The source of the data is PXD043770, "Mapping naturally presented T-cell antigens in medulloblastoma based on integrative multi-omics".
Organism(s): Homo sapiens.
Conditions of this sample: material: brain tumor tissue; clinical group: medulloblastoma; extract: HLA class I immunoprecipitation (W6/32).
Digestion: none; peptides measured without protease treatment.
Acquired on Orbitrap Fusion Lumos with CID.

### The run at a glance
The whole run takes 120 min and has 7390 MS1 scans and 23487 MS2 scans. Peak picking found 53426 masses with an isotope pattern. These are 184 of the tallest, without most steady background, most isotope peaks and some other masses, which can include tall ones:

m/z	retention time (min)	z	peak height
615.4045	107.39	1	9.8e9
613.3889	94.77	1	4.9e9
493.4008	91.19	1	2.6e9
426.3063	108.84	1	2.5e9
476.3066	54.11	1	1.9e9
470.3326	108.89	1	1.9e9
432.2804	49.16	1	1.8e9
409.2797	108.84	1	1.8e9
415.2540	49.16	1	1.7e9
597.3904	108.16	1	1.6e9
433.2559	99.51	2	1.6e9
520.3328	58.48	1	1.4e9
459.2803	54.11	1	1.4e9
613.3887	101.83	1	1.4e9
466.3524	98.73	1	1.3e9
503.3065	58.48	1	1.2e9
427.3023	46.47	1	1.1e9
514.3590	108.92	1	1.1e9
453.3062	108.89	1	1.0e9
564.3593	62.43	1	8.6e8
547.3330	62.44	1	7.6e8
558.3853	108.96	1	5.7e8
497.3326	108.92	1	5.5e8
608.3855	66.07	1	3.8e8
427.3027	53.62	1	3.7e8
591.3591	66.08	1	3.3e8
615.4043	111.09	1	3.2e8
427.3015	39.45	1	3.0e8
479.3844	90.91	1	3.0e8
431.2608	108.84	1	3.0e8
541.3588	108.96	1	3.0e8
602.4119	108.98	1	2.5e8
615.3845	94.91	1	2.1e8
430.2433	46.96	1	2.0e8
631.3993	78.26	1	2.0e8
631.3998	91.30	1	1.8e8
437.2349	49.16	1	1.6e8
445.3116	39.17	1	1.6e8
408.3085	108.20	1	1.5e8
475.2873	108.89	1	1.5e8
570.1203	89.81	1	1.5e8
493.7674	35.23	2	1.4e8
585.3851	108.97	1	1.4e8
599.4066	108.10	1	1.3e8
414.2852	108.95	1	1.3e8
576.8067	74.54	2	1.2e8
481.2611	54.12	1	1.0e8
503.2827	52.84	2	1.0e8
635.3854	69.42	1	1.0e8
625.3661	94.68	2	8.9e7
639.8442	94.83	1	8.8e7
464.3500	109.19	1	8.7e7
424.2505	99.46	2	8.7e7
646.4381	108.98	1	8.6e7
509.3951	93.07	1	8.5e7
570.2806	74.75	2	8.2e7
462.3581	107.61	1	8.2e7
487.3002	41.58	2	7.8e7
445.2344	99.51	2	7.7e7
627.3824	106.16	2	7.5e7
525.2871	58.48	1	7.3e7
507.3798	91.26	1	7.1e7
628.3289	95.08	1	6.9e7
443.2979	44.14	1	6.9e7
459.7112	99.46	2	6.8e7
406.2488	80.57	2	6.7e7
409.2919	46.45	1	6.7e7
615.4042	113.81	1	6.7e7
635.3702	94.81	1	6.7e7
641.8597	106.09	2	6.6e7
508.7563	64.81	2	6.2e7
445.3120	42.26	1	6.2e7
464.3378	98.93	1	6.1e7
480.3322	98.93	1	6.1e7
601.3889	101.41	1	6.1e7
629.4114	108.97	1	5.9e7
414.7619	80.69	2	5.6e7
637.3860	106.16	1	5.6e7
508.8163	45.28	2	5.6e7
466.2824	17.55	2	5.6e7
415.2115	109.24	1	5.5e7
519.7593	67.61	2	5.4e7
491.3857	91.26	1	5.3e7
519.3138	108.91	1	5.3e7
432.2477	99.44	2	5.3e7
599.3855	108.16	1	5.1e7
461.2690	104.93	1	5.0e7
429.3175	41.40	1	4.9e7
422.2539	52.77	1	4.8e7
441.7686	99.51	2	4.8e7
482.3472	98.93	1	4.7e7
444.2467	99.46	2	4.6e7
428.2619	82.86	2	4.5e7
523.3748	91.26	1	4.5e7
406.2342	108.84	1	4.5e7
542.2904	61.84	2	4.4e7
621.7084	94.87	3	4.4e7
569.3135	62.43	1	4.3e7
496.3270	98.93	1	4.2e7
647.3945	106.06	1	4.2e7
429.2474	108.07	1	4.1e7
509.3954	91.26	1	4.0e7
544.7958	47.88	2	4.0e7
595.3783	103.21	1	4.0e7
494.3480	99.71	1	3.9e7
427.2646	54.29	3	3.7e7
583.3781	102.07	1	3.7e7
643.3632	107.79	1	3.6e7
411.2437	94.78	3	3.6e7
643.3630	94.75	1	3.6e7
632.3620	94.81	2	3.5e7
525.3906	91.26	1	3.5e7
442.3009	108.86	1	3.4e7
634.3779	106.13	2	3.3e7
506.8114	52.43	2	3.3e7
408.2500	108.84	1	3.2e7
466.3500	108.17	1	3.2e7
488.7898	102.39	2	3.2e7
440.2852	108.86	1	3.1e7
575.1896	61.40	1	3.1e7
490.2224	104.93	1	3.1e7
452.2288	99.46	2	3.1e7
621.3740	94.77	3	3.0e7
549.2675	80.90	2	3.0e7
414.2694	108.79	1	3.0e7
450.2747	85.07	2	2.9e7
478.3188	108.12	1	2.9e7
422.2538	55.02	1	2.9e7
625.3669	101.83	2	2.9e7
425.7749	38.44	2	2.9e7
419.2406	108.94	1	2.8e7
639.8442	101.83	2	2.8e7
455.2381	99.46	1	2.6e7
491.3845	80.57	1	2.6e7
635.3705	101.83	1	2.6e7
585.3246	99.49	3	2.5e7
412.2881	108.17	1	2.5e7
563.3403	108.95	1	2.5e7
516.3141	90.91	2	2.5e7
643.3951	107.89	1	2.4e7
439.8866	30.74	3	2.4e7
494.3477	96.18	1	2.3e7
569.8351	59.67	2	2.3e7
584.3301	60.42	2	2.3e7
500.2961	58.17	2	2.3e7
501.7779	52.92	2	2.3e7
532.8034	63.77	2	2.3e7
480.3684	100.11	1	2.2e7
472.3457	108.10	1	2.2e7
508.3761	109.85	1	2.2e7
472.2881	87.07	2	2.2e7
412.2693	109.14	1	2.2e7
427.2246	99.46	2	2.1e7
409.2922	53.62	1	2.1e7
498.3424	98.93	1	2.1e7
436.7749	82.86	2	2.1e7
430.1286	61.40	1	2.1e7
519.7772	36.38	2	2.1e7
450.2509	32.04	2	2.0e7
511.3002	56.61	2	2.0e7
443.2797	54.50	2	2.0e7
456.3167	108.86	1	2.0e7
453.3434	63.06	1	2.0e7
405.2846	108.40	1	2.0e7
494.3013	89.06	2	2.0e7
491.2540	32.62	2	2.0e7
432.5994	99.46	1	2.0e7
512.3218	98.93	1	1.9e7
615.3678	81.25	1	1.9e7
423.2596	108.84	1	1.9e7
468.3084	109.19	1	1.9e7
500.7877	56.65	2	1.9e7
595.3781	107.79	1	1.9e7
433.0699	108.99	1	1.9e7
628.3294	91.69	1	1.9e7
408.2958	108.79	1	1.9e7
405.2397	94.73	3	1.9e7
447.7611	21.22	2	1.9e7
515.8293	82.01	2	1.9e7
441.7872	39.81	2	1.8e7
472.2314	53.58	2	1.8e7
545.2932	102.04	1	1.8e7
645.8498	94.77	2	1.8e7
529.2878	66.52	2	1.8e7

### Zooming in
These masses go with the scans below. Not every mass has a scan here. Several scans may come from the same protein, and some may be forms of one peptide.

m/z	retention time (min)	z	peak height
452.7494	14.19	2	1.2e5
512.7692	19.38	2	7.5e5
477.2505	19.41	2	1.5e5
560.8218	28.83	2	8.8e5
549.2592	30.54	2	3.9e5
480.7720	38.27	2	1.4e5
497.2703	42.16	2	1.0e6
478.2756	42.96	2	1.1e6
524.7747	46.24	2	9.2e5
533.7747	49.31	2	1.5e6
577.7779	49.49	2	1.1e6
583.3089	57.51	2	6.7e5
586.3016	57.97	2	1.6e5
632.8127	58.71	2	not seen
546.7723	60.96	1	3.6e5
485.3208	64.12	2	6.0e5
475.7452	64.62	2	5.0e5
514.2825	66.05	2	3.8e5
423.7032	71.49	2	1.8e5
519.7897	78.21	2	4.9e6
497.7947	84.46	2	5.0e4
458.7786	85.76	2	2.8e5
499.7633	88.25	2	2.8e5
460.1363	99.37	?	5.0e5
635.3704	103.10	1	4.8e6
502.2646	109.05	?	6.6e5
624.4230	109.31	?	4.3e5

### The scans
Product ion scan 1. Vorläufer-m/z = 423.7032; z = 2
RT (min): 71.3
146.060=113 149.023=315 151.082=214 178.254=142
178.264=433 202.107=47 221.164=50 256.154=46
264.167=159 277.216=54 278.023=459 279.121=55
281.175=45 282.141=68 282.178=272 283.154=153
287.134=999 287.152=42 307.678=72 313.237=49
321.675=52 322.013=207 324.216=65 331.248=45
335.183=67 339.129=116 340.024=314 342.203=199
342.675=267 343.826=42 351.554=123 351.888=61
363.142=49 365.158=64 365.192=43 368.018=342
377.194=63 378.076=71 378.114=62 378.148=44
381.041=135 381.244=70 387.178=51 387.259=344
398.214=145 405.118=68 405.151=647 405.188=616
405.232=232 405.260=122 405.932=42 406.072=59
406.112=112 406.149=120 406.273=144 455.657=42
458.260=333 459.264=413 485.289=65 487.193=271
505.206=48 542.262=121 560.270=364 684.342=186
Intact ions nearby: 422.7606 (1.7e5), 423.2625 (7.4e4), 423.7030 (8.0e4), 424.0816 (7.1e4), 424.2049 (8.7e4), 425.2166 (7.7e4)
Proposed sequence: no peptide assigned

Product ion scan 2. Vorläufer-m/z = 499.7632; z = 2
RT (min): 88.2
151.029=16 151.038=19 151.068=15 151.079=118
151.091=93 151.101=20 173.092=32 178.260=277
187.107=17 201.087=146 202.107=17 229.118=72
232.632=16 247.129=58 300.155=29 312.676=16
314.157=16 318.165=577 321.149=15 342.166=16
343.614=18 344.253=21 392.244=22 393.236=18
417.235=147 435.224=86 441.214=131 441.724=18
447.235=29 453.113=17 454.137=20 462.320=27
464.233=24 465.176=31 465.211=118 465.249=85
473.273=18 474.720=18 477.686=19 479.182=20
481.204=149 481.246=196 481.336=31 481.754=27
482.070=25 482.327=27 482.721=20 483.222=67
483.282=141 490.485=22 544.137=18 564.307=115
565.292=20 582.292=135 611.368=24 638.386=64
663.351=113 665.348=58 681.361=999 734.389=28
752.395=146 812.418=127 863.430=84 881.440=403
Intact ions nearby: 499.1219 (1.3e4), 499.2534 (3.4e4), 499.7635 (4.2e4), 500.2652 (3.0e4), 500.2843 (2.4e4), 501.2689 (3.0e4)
Proposed sequence: SVFTFVAEV (very high, 99%)
Protein: Protein lifeguard 1 (GRINA, Q7Z429)
Matched peaks: 247.129 (y(2)+) | 318.165 (y(3)+) | 417.235 (y(4)+) | 564.307 (y(5)+) | 665.348 (y(6)+) | 812.418 (y(7)+) | 187.107 (b(2)+) | 435.224 (b(4)+) | 582.292 (b(5)+) | 681.361 (b(6)+) | 752.395 (b(7)+) | 881.440 (b(8)+) | 229.118 (y(2)-H2O+) | 300.155 (y(3)-H2O+) | 663.351 (b(6)-H2O+) | 734.389 (b(7)-H2O+) | 863.430 (b(8)-H2O+) | 173.092 (int(AE-CO)) | 201.087 (int(AE))

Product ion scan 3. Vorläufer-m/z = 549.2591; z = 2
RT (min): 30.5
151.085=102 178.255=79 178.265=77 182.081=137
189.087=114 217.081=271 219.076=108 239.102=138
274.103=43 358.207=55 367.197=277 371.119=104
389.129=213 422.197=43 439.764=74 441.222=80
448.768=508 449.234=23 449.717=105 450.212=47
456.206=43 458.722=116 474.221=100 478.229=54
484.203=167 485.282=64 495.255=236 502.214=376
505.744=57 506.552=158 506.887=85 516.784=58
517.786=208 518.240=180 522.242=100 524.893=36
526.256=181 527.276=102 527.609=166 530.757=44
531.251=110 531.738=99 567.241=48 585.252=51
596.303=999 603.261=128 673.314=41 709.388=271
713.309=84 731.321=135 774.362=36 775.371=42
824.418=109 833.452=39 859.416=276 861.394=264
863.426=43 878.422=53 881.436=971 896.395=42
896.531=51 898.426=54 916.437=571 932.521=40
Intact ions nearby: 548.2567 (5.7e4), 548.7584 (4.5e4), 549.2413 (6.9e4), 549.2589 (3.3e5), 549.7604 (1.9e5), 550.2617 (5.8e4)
Proposed sequence: SEGDITQKGY (very high, 99%)
Protein: Disco-interacting protein 2 homolog B (DIP2B, Q9P265) (or a close relative)
Matched peaks: 182.081 (y(1)+) | 239.102 (y(2)+) | 367.197 (y(3)+) | 495.255 (y(4)+) | 596.303 (y(5)+) | 709.388 (y(6)+) | 824.418 (y(7)+) | 881.436 (y(8)+) | 441.222 (y(8)++) | 505.744 (y(9)++) | 217.081 (b(2)+) | 274.103 (b(3)+) | 389.129 (b(4)+) | 502.214 (b(5)+) | 603.261 (b(6)+) | 731.321 (b(7)+) | 859.416 (b(8)+) | 916.437 (b(9)+) | 458.722 (b(9)++) | 478.229 (y(4)-NH3+) | 863.426 (y(8)-H2O+) | 371.119 (b(4)-H2O+) | 484.203 (b(5)-H2O+) | 585.252 (b(6)-H2O+) | 713.309 (b(7)-H2O+) | 898.426 (b(9)-H2O+) | 449.717 (b(9)-H2O++) | 450.212 (b(9)-NH3++) | 189.087 (a(2)+) | 474.221 (a(5)+) | 358.207 (int(TQK))

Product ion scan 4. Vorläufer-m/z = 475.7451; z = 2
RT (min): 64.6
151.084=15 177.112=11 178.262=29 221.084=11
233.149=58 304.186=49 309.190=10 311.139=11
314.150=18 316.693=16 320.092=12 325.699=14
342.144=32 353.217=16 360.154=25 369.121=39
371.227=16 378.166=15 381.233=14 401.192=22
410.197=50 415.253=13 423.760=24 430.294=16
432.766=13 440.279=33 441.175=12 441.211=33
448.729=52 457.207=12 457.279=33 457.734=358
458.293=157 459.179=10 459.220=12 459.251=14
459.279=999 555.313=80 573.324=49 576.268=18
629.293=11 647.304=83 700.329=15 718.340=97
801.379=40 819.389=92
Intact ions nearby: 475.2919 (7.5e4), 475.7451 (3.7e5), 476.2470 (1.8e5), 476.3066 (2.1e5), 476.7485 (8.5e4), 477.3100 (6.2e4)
Proposed sequence: ETFPTAATL (very high, 99%)
Protein: Transcription factor E4F1 (E4F1, Q66K89)
Matched peaks: 233.149 (y(2)+) | 304.186 (y(3)+) | 573.324 (y(6)+) | 378.166 (b(3)+) | 576.268 (b(5)+) | 647.304 (b(6)+) | 718.340 (b(7)+) | 819.389 (b(8)+) | 555.313 (y(6)-H2O+) | 360.154 (b(3)-H2O+) | 457.207 (b(4)-H2O+) | 629.293 (b(6)-H2O+) | 700.329 (b(7)-H2O+) | 801.379 (b(8)-H2O+)

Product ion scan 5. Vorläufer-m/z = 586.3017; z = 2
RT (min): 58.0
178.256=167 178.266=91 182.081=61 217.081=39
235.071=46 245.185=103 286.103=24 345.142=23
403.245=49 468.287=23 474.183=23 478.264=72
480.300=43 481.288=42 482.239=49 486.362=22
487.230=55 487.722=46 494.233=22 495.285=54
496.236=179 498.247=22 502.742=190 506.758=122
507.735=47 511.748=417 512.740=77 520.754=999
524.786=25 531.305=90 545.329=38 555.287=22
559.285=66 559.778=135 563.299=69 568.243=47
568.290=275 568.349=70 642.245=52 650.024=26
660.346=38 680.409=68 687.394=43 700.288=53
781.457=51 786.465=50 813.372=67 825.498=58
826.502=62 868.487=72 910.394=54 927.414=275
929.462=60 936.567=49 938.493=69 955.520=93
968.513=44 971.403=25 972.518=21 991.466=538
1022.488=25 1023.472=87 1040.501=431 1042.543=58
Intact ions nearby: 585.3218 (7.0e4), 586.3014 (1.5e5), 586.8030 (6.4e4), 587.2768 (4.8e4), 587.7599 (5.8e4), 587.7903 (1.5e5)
Proposed sequence: DTSSTAHLNLI (very high, 99%)
Protein: Protein DOP1B (DOP1B, Q9Y3R5)
Matched peaks: 245.185 (y(2)+) | 680.409 (y(6)+) | 781.457 (y(7)+) | 868.487 (y(8)+) | 955.520 (y(9)+) | 478.264 (y(9)++) | 217.081 (b(2)+) | 700.288 (b(7)+) | 813.372 (b(8)+) | 927.414 (b(9)+) | 1040.501 (b(10)+) | 520.754 (b(10)++) | 938.493 (y(9)-NH3+) | 286.103 (b(3)-H2O+) | 474.183 (b(5)-H2O+) | 910.394 (b(9)-NH3+) | 1022.488 (b(10)-H2O+) | 1023.472 (b(10)-NH3+) | 511.748 (b(10)-H2O++)

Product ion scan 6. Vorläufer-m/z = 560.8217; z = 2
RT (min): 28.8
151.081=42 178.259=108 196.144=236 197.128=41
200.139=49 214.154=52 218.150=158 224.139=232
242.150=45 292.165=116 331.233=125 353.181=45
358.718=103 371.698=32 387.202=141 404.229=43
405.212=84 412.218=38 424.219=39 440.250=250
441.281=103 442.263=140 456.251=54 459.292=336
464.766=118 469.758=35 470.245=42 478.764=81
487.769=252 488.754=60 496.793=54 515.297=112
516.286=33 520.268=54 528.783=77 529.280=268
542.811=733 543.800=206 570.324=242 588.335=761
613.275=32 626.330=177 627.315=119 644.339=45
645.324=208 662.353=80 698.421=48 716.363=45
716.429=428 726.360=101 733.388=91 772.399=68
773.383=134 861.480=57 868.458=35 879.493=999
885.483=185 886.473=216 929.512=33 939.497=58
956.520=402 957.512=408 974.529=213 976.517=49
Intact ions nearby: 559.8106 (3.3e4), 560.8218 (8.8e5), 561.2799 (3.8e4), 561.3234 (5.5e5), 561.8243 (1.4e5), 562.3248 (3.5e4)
Proposed sequence: QLYKEQLAK (very high, 99%)
Protein: Myosin-9 (MYH9, P35579)
Matched peaks: 218.150 (y(2)+) | 331.233 (y(3)+) | 459.292 (y(4)+) | 588.335 (y(5)+) | 716.429 (y(6)+) | 358.718 (y(6)++) | 879.493 (y(7)+) | 440.250 (y(7)++) | 496.793 (y(8)++) | 242.150 (b(2)+) | 405.212 (b(3)+) | 662.353 (b(5)+) | 974.529 (b(8)+) | 487.769 (b(8)++) | 200.139 (y(2)-H2O+) | 441.281 (y(4)-H2O+) | 442.263 (y(4)-NH3+) | 570.324 (y(5)-H2O+) | 698.421 (y(6)-H2O+) | 861.480 (y(7)-H2O+) | 224.139 (b(2)-H2O+) | 387.202 (b(3)-H2O+) | 515.297 (b(4)-H2O+) | 516.286 (b(4)-NH3+) | 644.339 (b(5)-H2O+) | 645.324 (b(5)-NH3+) | 772.399 (b(6)-H2O+) | 773.383 (b(6)-NH3+) | 885.483 (b(7)-H2O+) | 886.473 (b(7)-NH3+) | 956.520 (b(8)-H2O+) | 957.512 (b(8)-NH3+) | 478.764 (b(8)-H2O++) | 214.154 (a(2)+) | 292.165 (int(YK))

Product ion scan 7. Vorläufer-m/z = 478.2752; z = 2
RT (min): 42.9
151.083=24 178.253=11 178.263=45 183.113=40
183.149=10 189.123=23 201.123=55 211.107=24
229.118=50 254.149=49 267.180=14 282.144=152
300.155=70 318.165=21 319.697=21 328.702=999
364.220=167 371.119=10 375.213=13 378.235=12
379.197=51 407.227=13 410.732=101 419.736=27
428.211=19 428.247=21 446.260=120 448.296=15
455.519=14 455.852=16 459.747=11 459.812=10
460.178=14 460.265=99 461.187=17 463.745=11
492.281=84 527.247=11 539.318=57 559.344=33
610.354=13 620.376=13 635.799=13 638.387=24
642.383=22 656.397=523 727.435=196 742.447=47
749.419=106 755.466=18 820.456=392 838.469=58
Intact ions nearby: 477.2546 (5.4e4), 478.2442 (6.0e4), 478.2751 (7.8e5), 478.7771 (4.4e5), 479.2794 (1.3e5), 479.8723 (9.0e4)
Proposed sequence: EVAPLKEAV (very high, 99%)
Protein: Kelch-like protein 24 (KLHL24, Q6TFL4)
Matched peaks: 189.123 (y(2)+) | 318.165 (y(3)+) | 446.260 (y(4)+) | 559.344 (y(5)+) | 656.397 (y(6)+) | 328.702 (y(6)++) | 727.435 (y(7)+) | 364.220 (y(7)++) | 229.118 (b(2)+) | 300.155 (b(3)+) | 638.387 (b(6)+) | 319.697 (b(6)++) | 838.469 (b(8)+) | 419.736 (b(8)++) | 428.247 (y(4)-H2O+) | 211.107 (b(2)-H2O+) | 282.144 (b(3)-H2O+) | 379.197 (b(4)-H2O+) | 492.281 (b(5)-H2O+) | 620.376 (b(6)-H2O+) | 749.419 (b(7)-H2O+) | 375.213 (b(7)-H2O++) | 820.456 (b(8)-H2O+) | 410.732 (b(8)-H2O++) | 201.123 (a(2)+) | 539.318 (int(PLKEA))

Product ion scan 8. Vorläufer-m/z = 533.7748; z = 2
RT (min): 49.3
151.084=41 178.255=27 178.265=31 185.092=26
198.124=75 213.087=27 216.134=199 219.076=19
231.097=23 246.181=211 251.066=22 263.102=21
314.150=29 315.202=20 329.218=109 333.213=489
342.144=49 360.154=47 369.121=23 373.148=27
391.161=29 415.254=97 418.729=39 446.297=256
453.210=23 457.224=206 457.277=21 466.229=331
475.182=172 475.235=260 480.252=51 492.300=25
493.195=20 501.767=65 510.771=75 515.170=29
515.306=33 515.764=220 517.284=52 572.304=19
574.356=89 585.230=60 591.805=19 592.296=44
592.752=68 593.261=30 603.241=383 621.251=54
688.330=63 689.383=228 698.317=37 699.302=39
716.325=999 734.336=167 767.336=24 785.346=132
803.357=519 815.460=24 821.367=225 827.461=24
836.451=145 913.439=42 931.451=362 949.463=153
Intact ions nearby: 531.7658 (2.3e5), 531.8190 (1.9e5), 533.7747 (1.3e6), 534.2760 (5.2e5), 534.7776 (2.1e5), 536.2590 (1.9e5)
Proposed sequence: ETFDQISKV (very high, 99%)
Protein: Multimerin-2 (MMRN2, Q9H8L6)
Matched peaks: 246.181 (y(2)+) | 333.213 (y(3)+) | 446.297 (y(4)+) | 574.356 (y(5)+) | 689.383 (y(6)+) | 836.451 (y(7)+) | 418.729 (y(7)++) | 231.097 (b(2)+) | 493.195 (b(4)+) | 621.251 (b(5)+) | 734.336 (b(6)+) | 821.367 (b(7)+) | 949.463 (b(8)+) | 475.235 (b(8)++) | 315.202 (y(3)-H2O+) | 213.087 (b(2)-H2O+) | 360.154 (b(3)-H2O+) | 475.182 (b(4)-H2O+) | 603.241 (b(5)-H2O+) | 716.325 (b(6)-H2O+) | 803.357 (b(7)-H2O+) | 931.451 (b(8)-H2O+) | 466.229 (b(8)-H2O++) | 593.261 (a(5)+) | 198.124 (int(SK-H2O)) | 216.134 (int(SK)) | 263.102 (int(FD)) | 329.218 (int(ISK)) | 391.161 (int(FDQ)) | 457.277 (int(QISK))

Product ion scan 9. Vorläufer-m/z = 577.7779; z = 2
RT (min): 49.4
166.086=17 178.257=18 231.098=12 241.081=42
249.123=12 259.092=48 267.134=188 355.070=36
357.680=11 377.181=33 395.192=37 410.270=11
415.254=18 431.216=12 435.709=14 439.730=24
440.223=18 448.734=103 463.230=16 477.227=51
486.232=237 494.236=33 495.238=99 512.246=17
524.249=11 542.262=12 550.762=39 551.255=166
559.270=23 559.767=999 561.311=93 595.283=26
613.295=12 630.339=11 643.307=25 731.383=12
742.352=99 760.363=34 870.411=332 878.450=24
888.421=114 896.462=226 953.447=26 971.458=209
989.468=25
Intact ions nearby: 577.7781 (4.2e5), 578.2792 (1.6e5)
Proposed sequence: EEPRTFQTF (very high, 99%)
Protein: Protocadherin-12 (PCDH12, Q9NPG4)
Matched peaks: 166.086 (y(1)+) | 267.134 (y(2)+) | 395.192 (y(3)+) | 542.262 (y(4)+) | 643.307 (y(5)+) | 896.462 (y(7)+) | 448.734 (y(7)++) | 259.092 (b(2)+) | 512.246 (b(4)+) | 613.295 (b(5)+) | 760.363 (b(6)+) | 888.421 (b(7)+) | 989.468 (b(8)+) | 495.238 (b(8)++) | 249.123 (y(2)-H2O+) | 377.181 (y(3)-H2O+) | 524.249 (y(4)-H2O+) | 878.450 (y(7)-H2O+) | 439.730 (y(7)-H2O++) | 440.223 (y(7)-NH3++) | 241.081 (b(2)-H2O+) | 494.236 (b(4)-H2O+) | 595.283 (b(5)-H2O+) | 742.352 (b(6)-H2O+) | 870.411 (b(7)-H2O+) | 435.709 (b(7)-H2O++) | 971.458 (b(8)-H2O+) | 486.232 (b(8)-H2O++) | 231.098 (a(2)+) | 630.339 (int(PRTFQ)) | 731.383 (int(PRTFQT))

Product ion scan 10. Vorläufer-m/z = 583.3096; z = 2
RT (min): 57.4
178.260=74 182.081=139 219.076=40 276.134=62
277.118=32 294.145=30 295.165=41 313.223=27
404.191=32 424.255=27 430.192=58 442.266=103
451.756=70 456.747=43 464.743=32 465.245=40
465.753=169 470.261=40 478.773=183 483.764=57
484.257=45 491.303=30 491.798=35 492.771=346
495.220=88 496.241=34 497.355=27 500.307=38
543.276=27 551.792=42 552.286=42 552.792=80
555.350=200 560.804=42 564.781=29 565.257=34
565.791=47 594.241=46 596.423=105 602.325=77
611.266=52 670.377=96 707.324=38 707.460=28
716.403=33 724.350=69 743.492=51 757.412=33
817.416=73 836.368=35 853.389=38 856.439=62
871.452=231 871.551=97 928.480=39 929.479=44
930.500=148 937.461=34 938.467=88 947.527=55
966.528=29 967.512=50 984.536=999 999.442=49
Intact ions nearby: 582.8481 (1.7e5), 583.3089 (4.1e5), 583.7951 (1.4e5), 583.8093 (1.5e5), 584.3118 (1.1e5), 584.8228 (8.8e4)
Proposed sequence: KALELDSNLY (very high, 99%)
Protein: Myosin-9 (MYH9, P35579)
Matched peaks: 182.081 (y(1)+) | 295.165 (y(2)+) | 496.241 (y(4)+) | 611.266 (y(5)+) | 724.350 (y(6)+) | 853.389 (y(7)+) | 313.223 (b(3)+) | 442.266 (b(4)+) | 555.350 (b(5)+) | 670.377 (b(6)+) | 757.412 (b(7)+) | 871.452 (b(8)+) | 984.536 (b(9)+) | 492.771 (b(9)++) | 594.241 (y(5)-NH3+) | 707.324 (y(6)-NH3+) | 836.368 (y(7)-NH3+) | 424.255 (b(4)-H2O+) | 966.528 (b(9)-H2O+) | 967.512 (b(9)-NH3+) | 483.764 (b(9)-H2O++) | 484.257 (b(9)-NH3++) | 430.192 (int(LDSN))
Likely also present: RVKLVFQQF, 2+, precursor 582.85. Ions: 294.145 (y(2)+) | 497.355 (b(4)+) | 596.423 (b(5)+) | 743.492 (b(6)+) | 871.551 (b(7)+)

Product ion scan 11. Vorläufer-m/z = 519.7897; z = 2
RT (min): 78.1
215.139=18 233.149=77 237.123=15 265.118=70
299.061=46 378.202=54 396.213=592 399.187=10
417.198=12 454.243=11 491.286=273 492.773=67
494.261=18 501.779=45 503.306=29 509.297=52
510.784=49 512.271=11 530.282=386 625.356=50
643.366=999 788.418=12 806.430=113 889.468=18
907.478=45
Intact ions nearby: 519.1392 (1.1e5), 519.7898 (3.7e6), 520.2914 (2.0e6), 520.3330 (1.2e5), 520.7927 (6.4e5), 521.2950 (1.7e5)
Proposed sequence: ITTDVLYTI (very high, 99%)
Protein: Heterogeneous nuclear ribonucleoprotein L (HNRNPL, P14866)
Matched peaks: 233.149 (y(2)+) | 396.213 (y(3)+) | 509.297 (y(4)+) | 215.139 (b(2)+) | 530.282 (b(5)+) | 643.366 (b(6)+) | 806.430 (b(7)+) | 907.478 (b(8)+) | 378.202 (y(3)-H2O+) | 491.286 (y(4)-H2O+) | 512.271 (b(5)-H2O+) | 625.356 (b(6)-H2O+) | 788.418 (b(7)-H2O+) | 889.468 (b(8)-H2O+) | 510.784 (precursor-H2O++) | 237.123 (int(YT-CO)) | 265.118 (int(YT)) | 417.198 (int(TTDV))

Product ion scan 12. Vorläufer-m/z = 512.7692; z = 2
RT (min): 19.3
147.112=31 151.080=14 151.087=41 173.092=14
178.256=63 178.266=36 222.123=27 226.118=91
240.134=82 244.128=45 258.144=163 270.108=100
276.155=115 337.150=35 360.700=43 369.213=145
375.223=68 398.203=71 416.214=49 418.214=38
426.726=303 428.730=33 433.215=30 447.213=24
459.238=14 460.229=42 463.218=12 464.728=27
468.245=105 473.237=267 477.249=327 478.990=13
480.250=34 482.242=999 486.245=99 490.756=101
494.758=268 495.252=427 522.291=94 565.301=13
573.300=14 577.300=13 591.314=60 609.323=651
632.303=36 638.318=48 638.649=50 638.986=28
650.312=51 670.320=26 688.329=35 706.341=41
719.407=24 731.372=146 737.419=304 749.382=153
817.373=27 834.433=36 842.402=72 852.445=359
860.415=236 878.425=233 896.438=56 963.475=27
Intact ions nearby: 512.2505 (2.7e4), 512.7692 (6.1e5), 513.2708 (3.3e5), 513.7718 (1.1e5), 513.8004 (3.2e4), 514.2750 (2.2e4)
Proposed sequence: ATDKSFVEK (very high, 99%)
Protein: Myosin-9 (MYH9, P35579) (or a close relative)
Matched peaks: 147.112 (y(1)+) | 276.155 (y(2)+) | 375.223 (y(3)+) | 522.291 (y(4)+) | 609.323 (y(5)+) | 737.419 (y(6)+) | 369.213 (y(6)++) | 852.445 (y(7)+) | 426.726 (y(7)++) | 477.249 (y(8)++) | 173.092 (b(2)+) | 416.214 (b(4)+) | 650.312 (b(6)+) | 749.382 (b(7)+) | 878.425 (b(8)+) | 258.144 (y(2)-H2O+) | 591.314 (y(5)-H2O+) | 719.407 (y(6)-H2O+) | 360.700 (y(6)-NH3++) | 834.433 (y(7)-H2O+) | 418.214 (y(7)-NH3++) | 468.245 (y(8)-H2O++) | 270.108 (b(3)-H2O+) | 398.203 (b(4)-H2O+) | 632.303 (b(6)-H2O+) | 731.372 (b(7)-H2O+) | 860.415 (b(8)-H2O+) | 244.128 (int(DK)) | 463.218 (int(SFVE))

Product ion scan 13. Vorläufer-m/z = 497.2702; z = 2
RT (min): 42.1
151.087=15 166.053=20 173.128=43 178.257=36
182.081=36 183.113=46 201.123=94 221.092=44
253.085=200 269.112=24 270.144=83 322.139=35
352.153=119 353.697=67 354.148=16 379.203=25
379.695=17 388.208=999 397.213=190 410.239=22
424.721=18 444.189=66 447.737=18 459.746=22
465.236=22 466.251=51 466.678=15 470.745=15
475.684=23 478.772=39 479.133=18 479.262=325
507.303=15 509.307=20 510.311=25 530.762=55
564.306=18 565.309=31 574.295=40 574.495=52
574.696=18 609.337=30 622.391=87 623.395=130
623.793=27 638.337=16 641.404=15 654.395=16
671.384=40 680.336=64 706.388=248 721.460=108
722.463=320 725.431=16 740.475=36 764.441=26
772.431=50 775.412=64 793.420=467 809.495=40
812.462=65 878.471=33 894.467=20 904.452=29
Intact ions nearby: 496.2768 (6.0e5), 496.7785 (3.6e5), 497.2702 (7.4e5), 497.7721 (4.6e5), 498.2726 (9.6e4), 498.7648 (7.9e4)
Proposed sequence: VTSPIRASY (very high, 99%)
Protein: Microfibril-associated glycoprotein 3 (MFAP3, P55082)
Matched peaks: 182.081 (y(1)+) | 269.112 (y(2)+) | 609.337 (y(5)+) | 706.388 (y(6)+) | 353.697 (y(6)++) | 793.420 (y(7)+) | 397.213 (y(7)++) | 894.467 (y(8)+) | 447.737 (y(8)++) | 201.123 (b(2)+) | 654.395 (b(6)+) | 725.431 (b(7)+) | 812.462 (b(8)+) | 322.139 (y(3)-H2O+) | 775.412 (y(7)-H2O+) | 388.208 (y(7)-H2O++) | 183.113 (b(2)-H2O+) | 270.144 (b(3)-H2O+) | 173.128 (a(2)+)

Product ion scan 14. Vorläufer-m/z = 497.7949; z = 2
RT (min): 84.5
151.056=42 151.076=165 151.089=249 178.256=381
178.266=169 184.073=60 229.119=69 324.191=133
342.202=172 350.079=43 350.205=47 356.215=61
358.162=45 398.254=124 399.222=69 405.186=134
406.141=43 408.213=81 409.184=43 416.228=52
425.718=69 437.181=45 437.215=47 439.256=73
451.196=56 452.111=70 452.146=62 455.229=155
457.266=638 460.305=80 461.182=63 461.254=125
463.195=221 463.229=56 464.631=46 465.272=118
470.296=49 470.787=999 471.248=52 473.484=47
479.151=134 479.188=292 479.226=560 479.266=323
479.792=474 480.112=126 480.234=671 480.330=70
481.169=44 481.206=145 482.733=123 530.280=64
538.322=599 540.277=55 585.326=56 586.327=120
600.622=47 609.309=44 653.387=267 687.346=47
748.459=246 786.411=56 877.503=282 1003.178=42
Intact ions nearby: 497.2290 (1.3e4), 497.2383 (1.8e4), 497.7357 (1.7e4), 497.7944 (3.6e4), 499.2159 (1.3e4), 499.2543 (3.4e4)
Proposed sequence: EVIPVPIEV (low, 55%) or ELVPVPIEV (low, 45%)
Another sequence also explains some of the peaks.
Protein: Disco-interacting protein 2 homolog B (DIP2B, Q9P265), if the peptide is right
Matched peaks (best match): 457.266 (y(4)+) | 653.387 (y(6)+) | 229.119 (b(2)+) | 342.202 (b(3)+) | 439.256 (b(4)+) | 538.322 (b(5)+) | 748.459 (b(7)+) | 877.503 (b(8)+) | 324.191 (b(3)-H2O+)

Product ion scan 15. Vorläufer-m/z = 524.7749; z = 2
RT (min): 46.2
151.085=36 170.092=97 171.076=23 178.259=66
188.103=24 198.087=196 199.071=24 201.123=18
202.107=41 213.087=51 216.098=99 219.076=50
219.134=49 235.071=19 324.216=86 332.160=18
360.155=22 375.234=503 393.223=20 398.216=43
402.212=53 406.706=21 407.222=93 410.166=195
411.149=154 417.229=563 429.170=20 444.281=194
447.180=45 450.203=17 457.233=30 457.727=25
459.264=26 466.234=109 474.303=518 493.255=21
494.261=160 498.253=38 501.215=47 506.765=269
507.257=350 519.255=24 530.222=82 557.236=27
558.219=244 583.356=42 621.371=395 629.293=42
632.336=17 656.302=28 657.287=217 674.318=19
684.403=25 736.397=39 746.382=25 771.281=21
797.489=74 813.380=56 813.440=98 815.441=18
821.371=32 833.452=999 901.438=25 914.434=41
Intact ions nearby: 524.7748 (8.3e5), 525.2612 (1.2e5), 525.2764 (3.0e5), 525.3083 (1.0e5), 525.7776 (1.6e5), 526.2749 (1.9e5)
Proposed sequence: QSPDFVRTV (very high, 99%)
Protein: F-box only protein 38 (FBXO38, Q6PIJ6)
Matched peaks: 219.134 (y(2)+) | 375.234 (y(3)+) | 474.303 (y(4)+) | 621.371 (y(5)+) | 736.397 (y(6)+) | 833.452 (y(7)+) | 417.229 (y(7)++) | 216.098 (b(2)+) | 674.318 (b(6)+) | 466.234 (b(8)++) | 201.123 (y(2)-H2O+) | 815.441 (y(7)-H2O+) | 198.087 (b(2)-H2O+) | 199.071 (b(2)-NH3+) | 410.166 (b(4)-H2O+) | 411.149 (b(4)-NH3+) | 557.236 (b(5)-H2O+) | 558.219 (b(5)-NH3+) | 656.302 (b(6)-H2O+) | 657.287 (b(6)-NH3+) | 813.380 (b(7)-NH3+) | 406.706 (b(7)-H2O++) | 914.434 (b(8)-NH3+) | 457.233 (b(8)-H2O++) | 188.103 (a(2)+) | 213.087 (int(PD)) | 360.155 (int(PDF))

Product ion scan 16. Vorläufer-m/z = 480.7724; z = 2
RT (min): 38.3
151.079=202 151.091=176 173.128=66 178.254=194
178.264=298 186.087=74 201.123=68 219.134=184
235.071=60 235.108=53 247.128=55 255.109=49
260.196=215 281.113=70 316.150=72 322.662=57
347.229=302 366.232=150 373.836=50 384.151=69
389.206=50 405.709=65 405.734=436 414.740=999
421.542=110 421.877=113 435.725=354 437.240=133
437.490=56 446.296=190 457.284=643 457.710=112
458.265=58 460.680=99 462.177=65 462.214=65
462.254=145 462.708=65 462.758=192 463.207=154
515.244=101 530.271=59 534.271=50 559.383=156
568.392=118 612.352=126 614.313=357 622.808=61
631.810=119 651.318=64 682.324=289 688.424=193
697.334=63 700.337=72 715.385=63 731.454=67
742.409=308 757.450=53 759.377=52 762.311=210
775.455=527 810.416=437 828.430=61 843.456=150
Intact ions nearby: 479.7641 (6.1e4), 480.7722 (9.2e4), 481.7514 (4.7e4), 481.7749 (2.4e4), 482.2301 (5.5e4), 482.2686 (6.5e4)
Proposed sequence: NASEIVKTV (very high, 99%)
Protein: Protein DOP1B (DOP1B, Q9Y3R5)
Matched peaks: 219.134 (y(2)+) | 347.229 (y(3)+) | 446.296 (y(4)+) | 559.383 (y(5)+) | 688.424 (y(6)+) | 775.455 (y(7)+) | 186.087 (b(2)+) | 515.244 (b(5)+) | 614.313 (b(6)+) | 742.409 (b(7)+) | 843.456 (b(8)+) | 201.123 (y(2)-H2O+) | 757.450 (y(7)-H2O+) | 414.740 (y(8)-H2O++) | 255.109 (b(3)-H2O+) | 384.151 (b(4)-H2O+)

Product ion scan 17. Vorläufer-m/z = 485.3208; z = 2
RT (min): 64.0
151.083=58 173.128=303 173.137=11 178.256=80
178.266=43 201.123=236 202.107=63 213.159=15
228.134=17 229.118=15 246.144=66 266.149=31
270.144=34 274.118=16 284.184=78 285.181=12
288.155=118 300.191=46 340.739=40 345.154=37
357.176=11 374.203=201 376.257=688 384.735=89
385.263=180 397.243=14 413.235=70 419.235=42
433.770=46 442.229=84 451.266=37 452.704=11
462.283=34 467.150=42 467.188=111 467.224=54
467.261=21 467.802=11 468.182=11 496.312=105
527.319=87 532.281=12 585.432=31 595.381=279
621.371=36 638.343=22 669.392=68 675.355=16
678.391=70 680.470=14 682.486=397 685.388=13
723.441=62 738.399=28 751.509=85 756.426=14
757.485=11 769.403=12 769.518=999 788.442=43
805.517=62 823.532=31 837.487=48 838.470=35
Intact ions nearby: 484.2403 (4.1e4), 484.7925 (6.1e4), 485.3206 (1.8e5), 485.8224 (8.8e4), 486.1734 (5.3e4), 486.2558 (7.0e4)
Proposed sequence: SLSPVILIK (moderate, 80%) or something else (very low, 20%)
Protein: Beta/gamma crystallin domain-containing protein 1 (CRYBG1, Q9Y4K1), if the peptide is right
Matched peaks: 585.432 (y(5)+) | 682.486 (y(6)+) | 769.518 (y(7)+) | 385.263 (y(7)++) | 201.123 (b(2)+) | 288.155 (b(3)+) | 823.532 (b(8)+) | 751.509 (y(7)-H2O+) | 376.257 (y(7)-H2O++) | 270.144 (b(3)-H2O+) | 805.517 (b(8)-H2O+) | 173.128 (a(2)+) | 213.159 (int(VI)) | 397.243 (int(LSPV))

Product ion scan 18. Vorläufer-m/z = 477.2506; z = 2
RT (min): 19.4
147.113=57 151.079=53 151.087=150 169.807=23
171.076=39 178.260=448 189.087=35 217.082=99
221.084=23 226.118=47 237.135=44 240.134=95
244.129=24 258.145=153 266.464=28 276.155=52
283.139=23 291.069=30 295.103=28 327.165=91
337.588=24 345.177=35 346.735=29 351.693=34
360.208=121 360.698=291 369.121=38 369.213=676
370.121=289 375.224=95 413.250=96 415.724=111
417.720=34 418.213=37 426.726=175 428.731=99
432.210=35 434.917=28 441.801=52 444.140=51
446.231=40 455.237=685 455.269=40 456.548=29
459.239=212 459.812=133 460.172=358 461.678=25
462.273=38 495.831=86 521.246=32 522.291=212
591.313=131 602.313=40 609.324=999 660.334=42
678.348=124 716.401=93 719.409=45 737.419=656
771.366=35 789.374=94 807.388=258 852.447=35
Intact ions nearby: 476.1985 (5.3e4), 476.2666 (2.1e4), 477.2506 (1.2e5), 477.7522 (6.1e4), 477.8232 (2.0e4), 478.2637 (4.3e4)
Relative to scan 12, this peptide measures about 71.04 Da lighter. The peaks in common include that scan's y(2)+, y(3)+, y(4)+, y(5)+, y(6)+, y(6)++, y(7)+ and y(7)++. Moved by the same mass: that scan's b(4)+ to 345.177 (b(3)+ here), b(7)+ to 678.348 (b(6)+ here), b(8)+ to 807.388 (b(7)+ here).
Proposed sequence: TDKSFVEK (very high, 99%)
Protein: Myosin-9 (MYH9, P35579) (or a close relative)
Matched peaks: 147.113 (y(1)+) | 276.155 (y(2)+) | 375.224 (y(3)+) | 522.291 (y(4)+) | 609.324 (y(5)+) | 737.419 (y(6)+) | 369.213 (y(6)++) | 852.447 (y(7)+) | 426.726 (y(7)++) | 217.082 (b(2)+) | 345.177 (b(3)+) | 432.210 (b(4)+) | 678.348 (b(6)+) | 807.388 (b(7)+) | 258.145 (y(2)-H2O+) | 591.313 (y(5)-H2O+) | 719.409 (y(6)-H2O+) | 360.208 (y(6)-H2O++) | 360.698 (y(6)-NH3++) | 417.720 (y(7)-H2O++) | 418.213 (y(7)-NH3++) | 327.165 (b(3)-H2O+) | 660.334 (b(6)-H2O+) | 789.374 (b(7)-H2O+) | 189.087 (a(2)+) | 244.129 (int(DK)) | 462.273 (int(KSFV))

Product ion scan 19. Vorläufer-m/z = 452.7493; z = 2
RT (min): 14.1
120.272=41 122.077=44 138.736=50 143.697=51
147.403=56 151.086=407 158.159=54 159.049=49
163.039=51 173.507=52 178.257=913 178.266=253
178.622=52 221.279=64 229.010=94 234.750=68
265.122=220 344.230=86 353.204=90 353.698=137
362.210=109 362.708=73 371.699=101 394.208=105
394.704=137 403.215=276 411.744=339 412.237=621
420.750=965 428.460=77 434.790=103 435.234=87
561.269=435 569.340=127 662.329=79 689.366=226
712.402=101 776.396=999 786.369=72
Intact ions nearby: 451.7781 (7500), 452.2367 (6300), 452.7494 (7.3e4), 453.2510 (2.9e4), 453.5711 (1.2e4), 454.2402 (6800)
Proposed sequence: KSKPGAAM(+15.99)V (very high, 99%)
Protein: Heterogeneous nuclear ribonucleoprotein L (HNRNPL, P14866)
Matched peaks: 265.122 (y(2)+) | 561.269 (y(6)+) | 689.366 (y(7)+) | 776.396 (y(8)+) | 344.230 (b(3)+) | 569.340 (b(6)+) | 394.208 (b(8)++) | 712.402 (y(8)-CH4SO+) | 420.750 (precursor-CH4SO++)

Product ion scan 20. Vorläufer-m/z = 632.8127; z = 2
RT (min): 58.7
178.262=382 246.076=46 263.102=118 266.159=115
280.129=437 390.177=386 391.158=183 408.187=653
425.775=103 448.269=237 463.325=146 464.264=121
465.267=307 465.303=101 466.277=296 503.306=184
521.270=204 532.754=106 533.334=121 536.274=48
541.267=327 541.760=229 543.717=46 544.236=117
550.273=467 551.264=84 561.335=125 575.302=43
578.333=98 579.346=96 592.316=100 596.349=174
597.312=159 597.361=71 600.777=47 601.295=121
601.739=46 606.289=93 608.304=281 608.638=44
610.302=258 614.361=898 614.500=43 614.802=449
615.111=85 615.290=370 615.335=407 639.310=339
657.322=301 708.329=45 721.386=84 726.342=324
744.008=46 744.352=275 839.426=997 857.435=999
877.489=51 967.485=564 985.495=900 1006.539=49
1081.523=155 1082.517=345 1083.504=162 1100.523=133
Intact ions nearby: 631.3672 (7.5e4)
Proposed sequence: EEERLSIQNF (very high, 99%)
Protein: Retinoblastoma-associated protein (RB1, P06400)
Matched peaks: 280.129 (y(2)+) | 408.187 (y(3)+) | 521.270 (y(4)+) | 608.304 (y(5)+) | 721.386 (y(6)+) | 877.489 (y(7)+) | 1006.539 (y(8)+) | 544.236 (b(4)+) | 657.322 (b(5)+) | 744.352 (b(6)+) | 857.435 (b(7)+) | 985.495 (b(8)+) | 550.273 (b(9)++) | 263.102 (y(2)-NH3+) | 390.177 (y(3)-H2O+) | 391.158 (y(3)-NH3+) | 639.310 (b(5)-H2O+) | 726.342 (b(6)-H2O+) | 839.426 (b(7)-H2O+) | 967.485 (b(8)-H2O+) | 1081.523 (b(9)-H2O+) | 1082.517 (b(9)-NH3+) | 541.267 (b(9)-H2O++) | 541.760 (b(9)-NH3++)

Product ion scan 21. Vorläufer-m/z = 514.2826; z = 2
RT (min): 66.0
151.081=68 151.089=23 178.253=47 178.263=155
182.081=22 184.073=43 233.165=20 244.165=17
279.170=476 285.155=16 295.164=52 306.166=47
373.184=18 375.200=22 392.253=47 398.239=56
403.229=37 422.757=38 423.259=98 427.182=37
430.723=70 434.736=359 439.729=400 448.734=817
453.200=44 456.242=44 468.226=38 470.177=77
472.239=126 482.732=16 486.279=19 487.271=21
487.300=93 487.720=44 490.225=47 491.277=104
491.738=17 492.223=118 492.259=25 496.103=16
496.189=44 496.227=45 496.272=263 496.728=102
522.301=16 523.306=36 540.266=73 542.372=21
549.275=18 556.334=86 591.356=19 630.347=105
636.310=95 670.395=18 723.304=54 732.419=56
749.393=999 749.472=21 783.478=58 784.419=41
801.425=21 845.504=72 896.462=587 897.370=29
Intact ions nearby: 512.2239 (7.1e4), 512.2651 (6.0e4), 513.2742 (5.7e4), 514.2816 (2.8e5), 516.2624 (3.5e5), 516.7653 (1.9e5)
Proposed sequence: SRFTGSIFI (very high, 99%)
Protein: 5'-3' exoribonuclease 1 (XRN1, Q8IZH2)
Matched peaks: 279.170 (y(2)+) | 392.253 (y(3)+) | 784.419 (y(7)+) | 492.259 (b(4)+) | 549.275 (b(5)+) | 636.310 (b(6)+) | 749.393 (b(7)+) | 375.200 (b(7)++) | 896.462 (b(8)+) | 448.734 (b(8)++) | 439.729 (b(8)-H2O++)

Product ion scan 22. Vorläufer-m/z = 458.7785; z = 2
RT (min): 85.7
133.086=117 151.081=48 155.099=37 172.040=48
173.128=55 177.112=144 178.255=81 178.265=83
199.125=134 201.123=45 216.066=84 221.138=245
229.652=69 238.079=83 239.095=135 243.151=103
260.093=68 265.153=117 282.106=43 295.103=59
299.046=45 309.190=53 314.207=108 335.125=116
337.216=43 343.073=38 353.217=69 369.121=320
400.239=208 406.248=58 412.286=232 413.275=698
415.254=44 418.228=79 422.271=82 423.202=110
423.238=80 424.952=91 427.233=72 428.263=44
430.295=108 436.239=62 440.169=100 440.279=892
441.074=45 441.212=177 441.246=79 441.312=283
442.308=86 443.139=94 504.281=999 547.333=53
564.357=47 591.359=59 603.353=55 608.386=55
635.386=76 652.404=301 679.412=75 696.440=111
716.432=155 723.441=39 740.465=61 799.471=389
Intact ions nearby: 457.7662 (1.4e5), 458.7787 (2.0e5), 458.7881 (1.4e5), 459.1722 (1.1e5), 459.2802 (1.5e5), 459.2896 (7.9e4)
Proposed sequence: SIIVPAAFV (very high, 99%)
Protein: Microfibril-associated glycoprotein 3 (MFAP3, P55082)
Matched peaks: 265.153 (y(2)+) | 504.281 (y(5)+) | 603.353 (y(6)+) | 716.432 (y(7)+) | 201.123 (b(2)+) | 314.207 (b(3)+) | 413.275 (b(4)+) | 652.404 (b(7)+) | 799.471 (b(8)+) | 173.128 (a(2)+)

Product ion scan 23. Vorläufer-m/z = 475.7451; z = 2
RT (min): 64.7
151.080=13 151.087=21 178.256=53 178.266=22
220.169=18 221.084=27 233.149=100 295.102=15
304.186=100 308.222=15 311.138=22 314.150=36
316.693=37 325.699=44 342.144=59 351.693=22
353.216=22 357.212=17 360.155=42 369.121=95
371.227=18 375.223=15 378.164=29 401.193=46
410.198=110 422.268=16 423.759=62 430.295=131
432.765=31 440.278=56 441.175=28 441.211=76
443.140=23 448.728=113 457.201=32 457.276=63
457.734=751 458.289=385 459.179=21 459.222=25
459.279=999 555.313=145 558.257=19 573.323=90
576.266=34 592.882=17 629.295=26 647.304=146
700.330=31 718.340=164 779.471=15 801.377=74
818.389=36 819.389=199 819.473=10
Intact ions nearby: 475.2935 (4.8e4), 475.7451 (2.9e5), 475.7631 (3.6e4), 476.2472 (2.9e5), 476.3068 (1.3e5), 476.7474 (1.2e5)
The same precursor as scan 4 and at about the same time. Recurring here: scan 4's b(3)+, b(5)+, b(6)+, b(7)+, b(8)+, y(2)+, y(3)+ and y(6)+.
Proposed sequence: ETFPTAATL (very high, 99%)
Protein: Transcription factor E4F1 (E4F1, Q66K89)
Matched peaks: 233.149 (y(2)+) | 304.186 (y(3)+) | 375.223 (y(4)+) | 573.323 (y(6)+) | 378.164 (b(3)+) | 576.266 (b(5)+) | 647.304 (b(6)+) | 718.340 (b(7)+) | 819.389 (b(8)+) | 357.212 (y(4)-H2O+) | 555.313 (y(6)-H2O+) | 360.155 (b(3)-H2O+) | 558.257 (b(5)-H2O+) | 629.295 (b(6)-H2O+) | 700.330 (b(7)-H2O+) | 801.377 (b(8)-H2O+)

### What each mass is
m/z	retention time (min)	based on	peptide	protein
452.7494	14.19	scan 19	KSKPGAAM(+15.99)V	HNRNPL
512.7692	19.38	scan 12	ATDKSFVEK	MYH9 (or a close relative)
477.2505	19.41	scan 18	TDKSFVEK	MYH9 (or a close relative)
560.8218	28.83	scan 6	QLYKEQLAK	MYH9
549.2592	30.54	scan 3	SEGDITQKGY	DIP2B (or a close relative)
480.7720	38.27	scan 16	NASEIVKTV	DOP1B
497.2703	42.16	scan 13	VTSPIRASY	MFAP3
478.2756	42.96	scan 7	EVAPLKEAV	KLHL24
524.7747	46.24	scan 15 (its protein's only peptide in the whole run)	QSPDFVRTV	FBXO38 (rests on one peptide)
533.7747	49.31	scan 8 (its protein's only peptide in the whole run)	ETFDQISKV	MMRN2 (rests on one peptide)
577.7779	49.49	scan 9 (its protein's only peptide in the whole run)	EEPRTFQTF	PCDH12 (rests on one peptide)
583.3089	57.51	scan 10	KALELDSNLY	MYH9
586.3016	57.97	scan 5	DTSSTAHLNLI	DOP1B
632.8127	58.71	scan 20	EEERLSIQNF	RB1
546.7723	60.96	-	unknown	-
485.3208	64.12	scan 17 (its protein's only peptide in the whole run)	SLSPVILIK (uncertain)	CRYBG1, if the peptide is right (rests on one peptide)
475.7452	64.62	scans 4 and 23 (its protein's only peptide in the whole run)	ETFPTAATL	E4F1 (rests on one peptide)
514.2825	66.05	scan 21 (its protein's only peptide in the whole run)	SRFTGSIFI	XRN1 (rests on one peptide)
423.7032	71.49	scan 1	unknown	-
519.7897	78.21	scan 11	ITTDVLYTI	HNRNPL
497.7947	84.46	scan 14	EVIPVPIEV (uncertain)	DIP2B, if the peptide is right
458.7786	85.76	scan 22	SIIVPAAFV	MFAP3
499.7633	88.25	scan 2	SVFTFVAEV	GRINA
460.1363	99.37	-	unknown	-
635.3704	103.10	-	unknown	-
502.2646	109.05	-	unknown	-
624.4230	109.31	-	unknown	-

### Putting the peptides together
- Scans 5 and 16: 2 peptides of Protein DOP1B (DOP1B, Q9Y3R5). These scans cover residues 424-432 and 1268-1278 of its 2298 residues.
- Scans 6, 10, 12 and 18: 4 peptides of Myosin-9 (MYH9, P35579). These scans cover residues 537-545, 648-656 and 745-754 of its 1960 residues. 2 of the peptides could also come from a close relative.
- Scans 11 and 19: 2 peptides of Heterogeneous nuclear ribonucleoprotein L (HNRNPL, P14866). These scans cover residues 206-214 and 416-424 of its 589 residues.
- Scans 13 and 22: 2 peptides of Microfibril-associated glycoprotein 3 (MFAP3, P55082). These scans cover residues 13-21 and 126-134 of its 362 residues.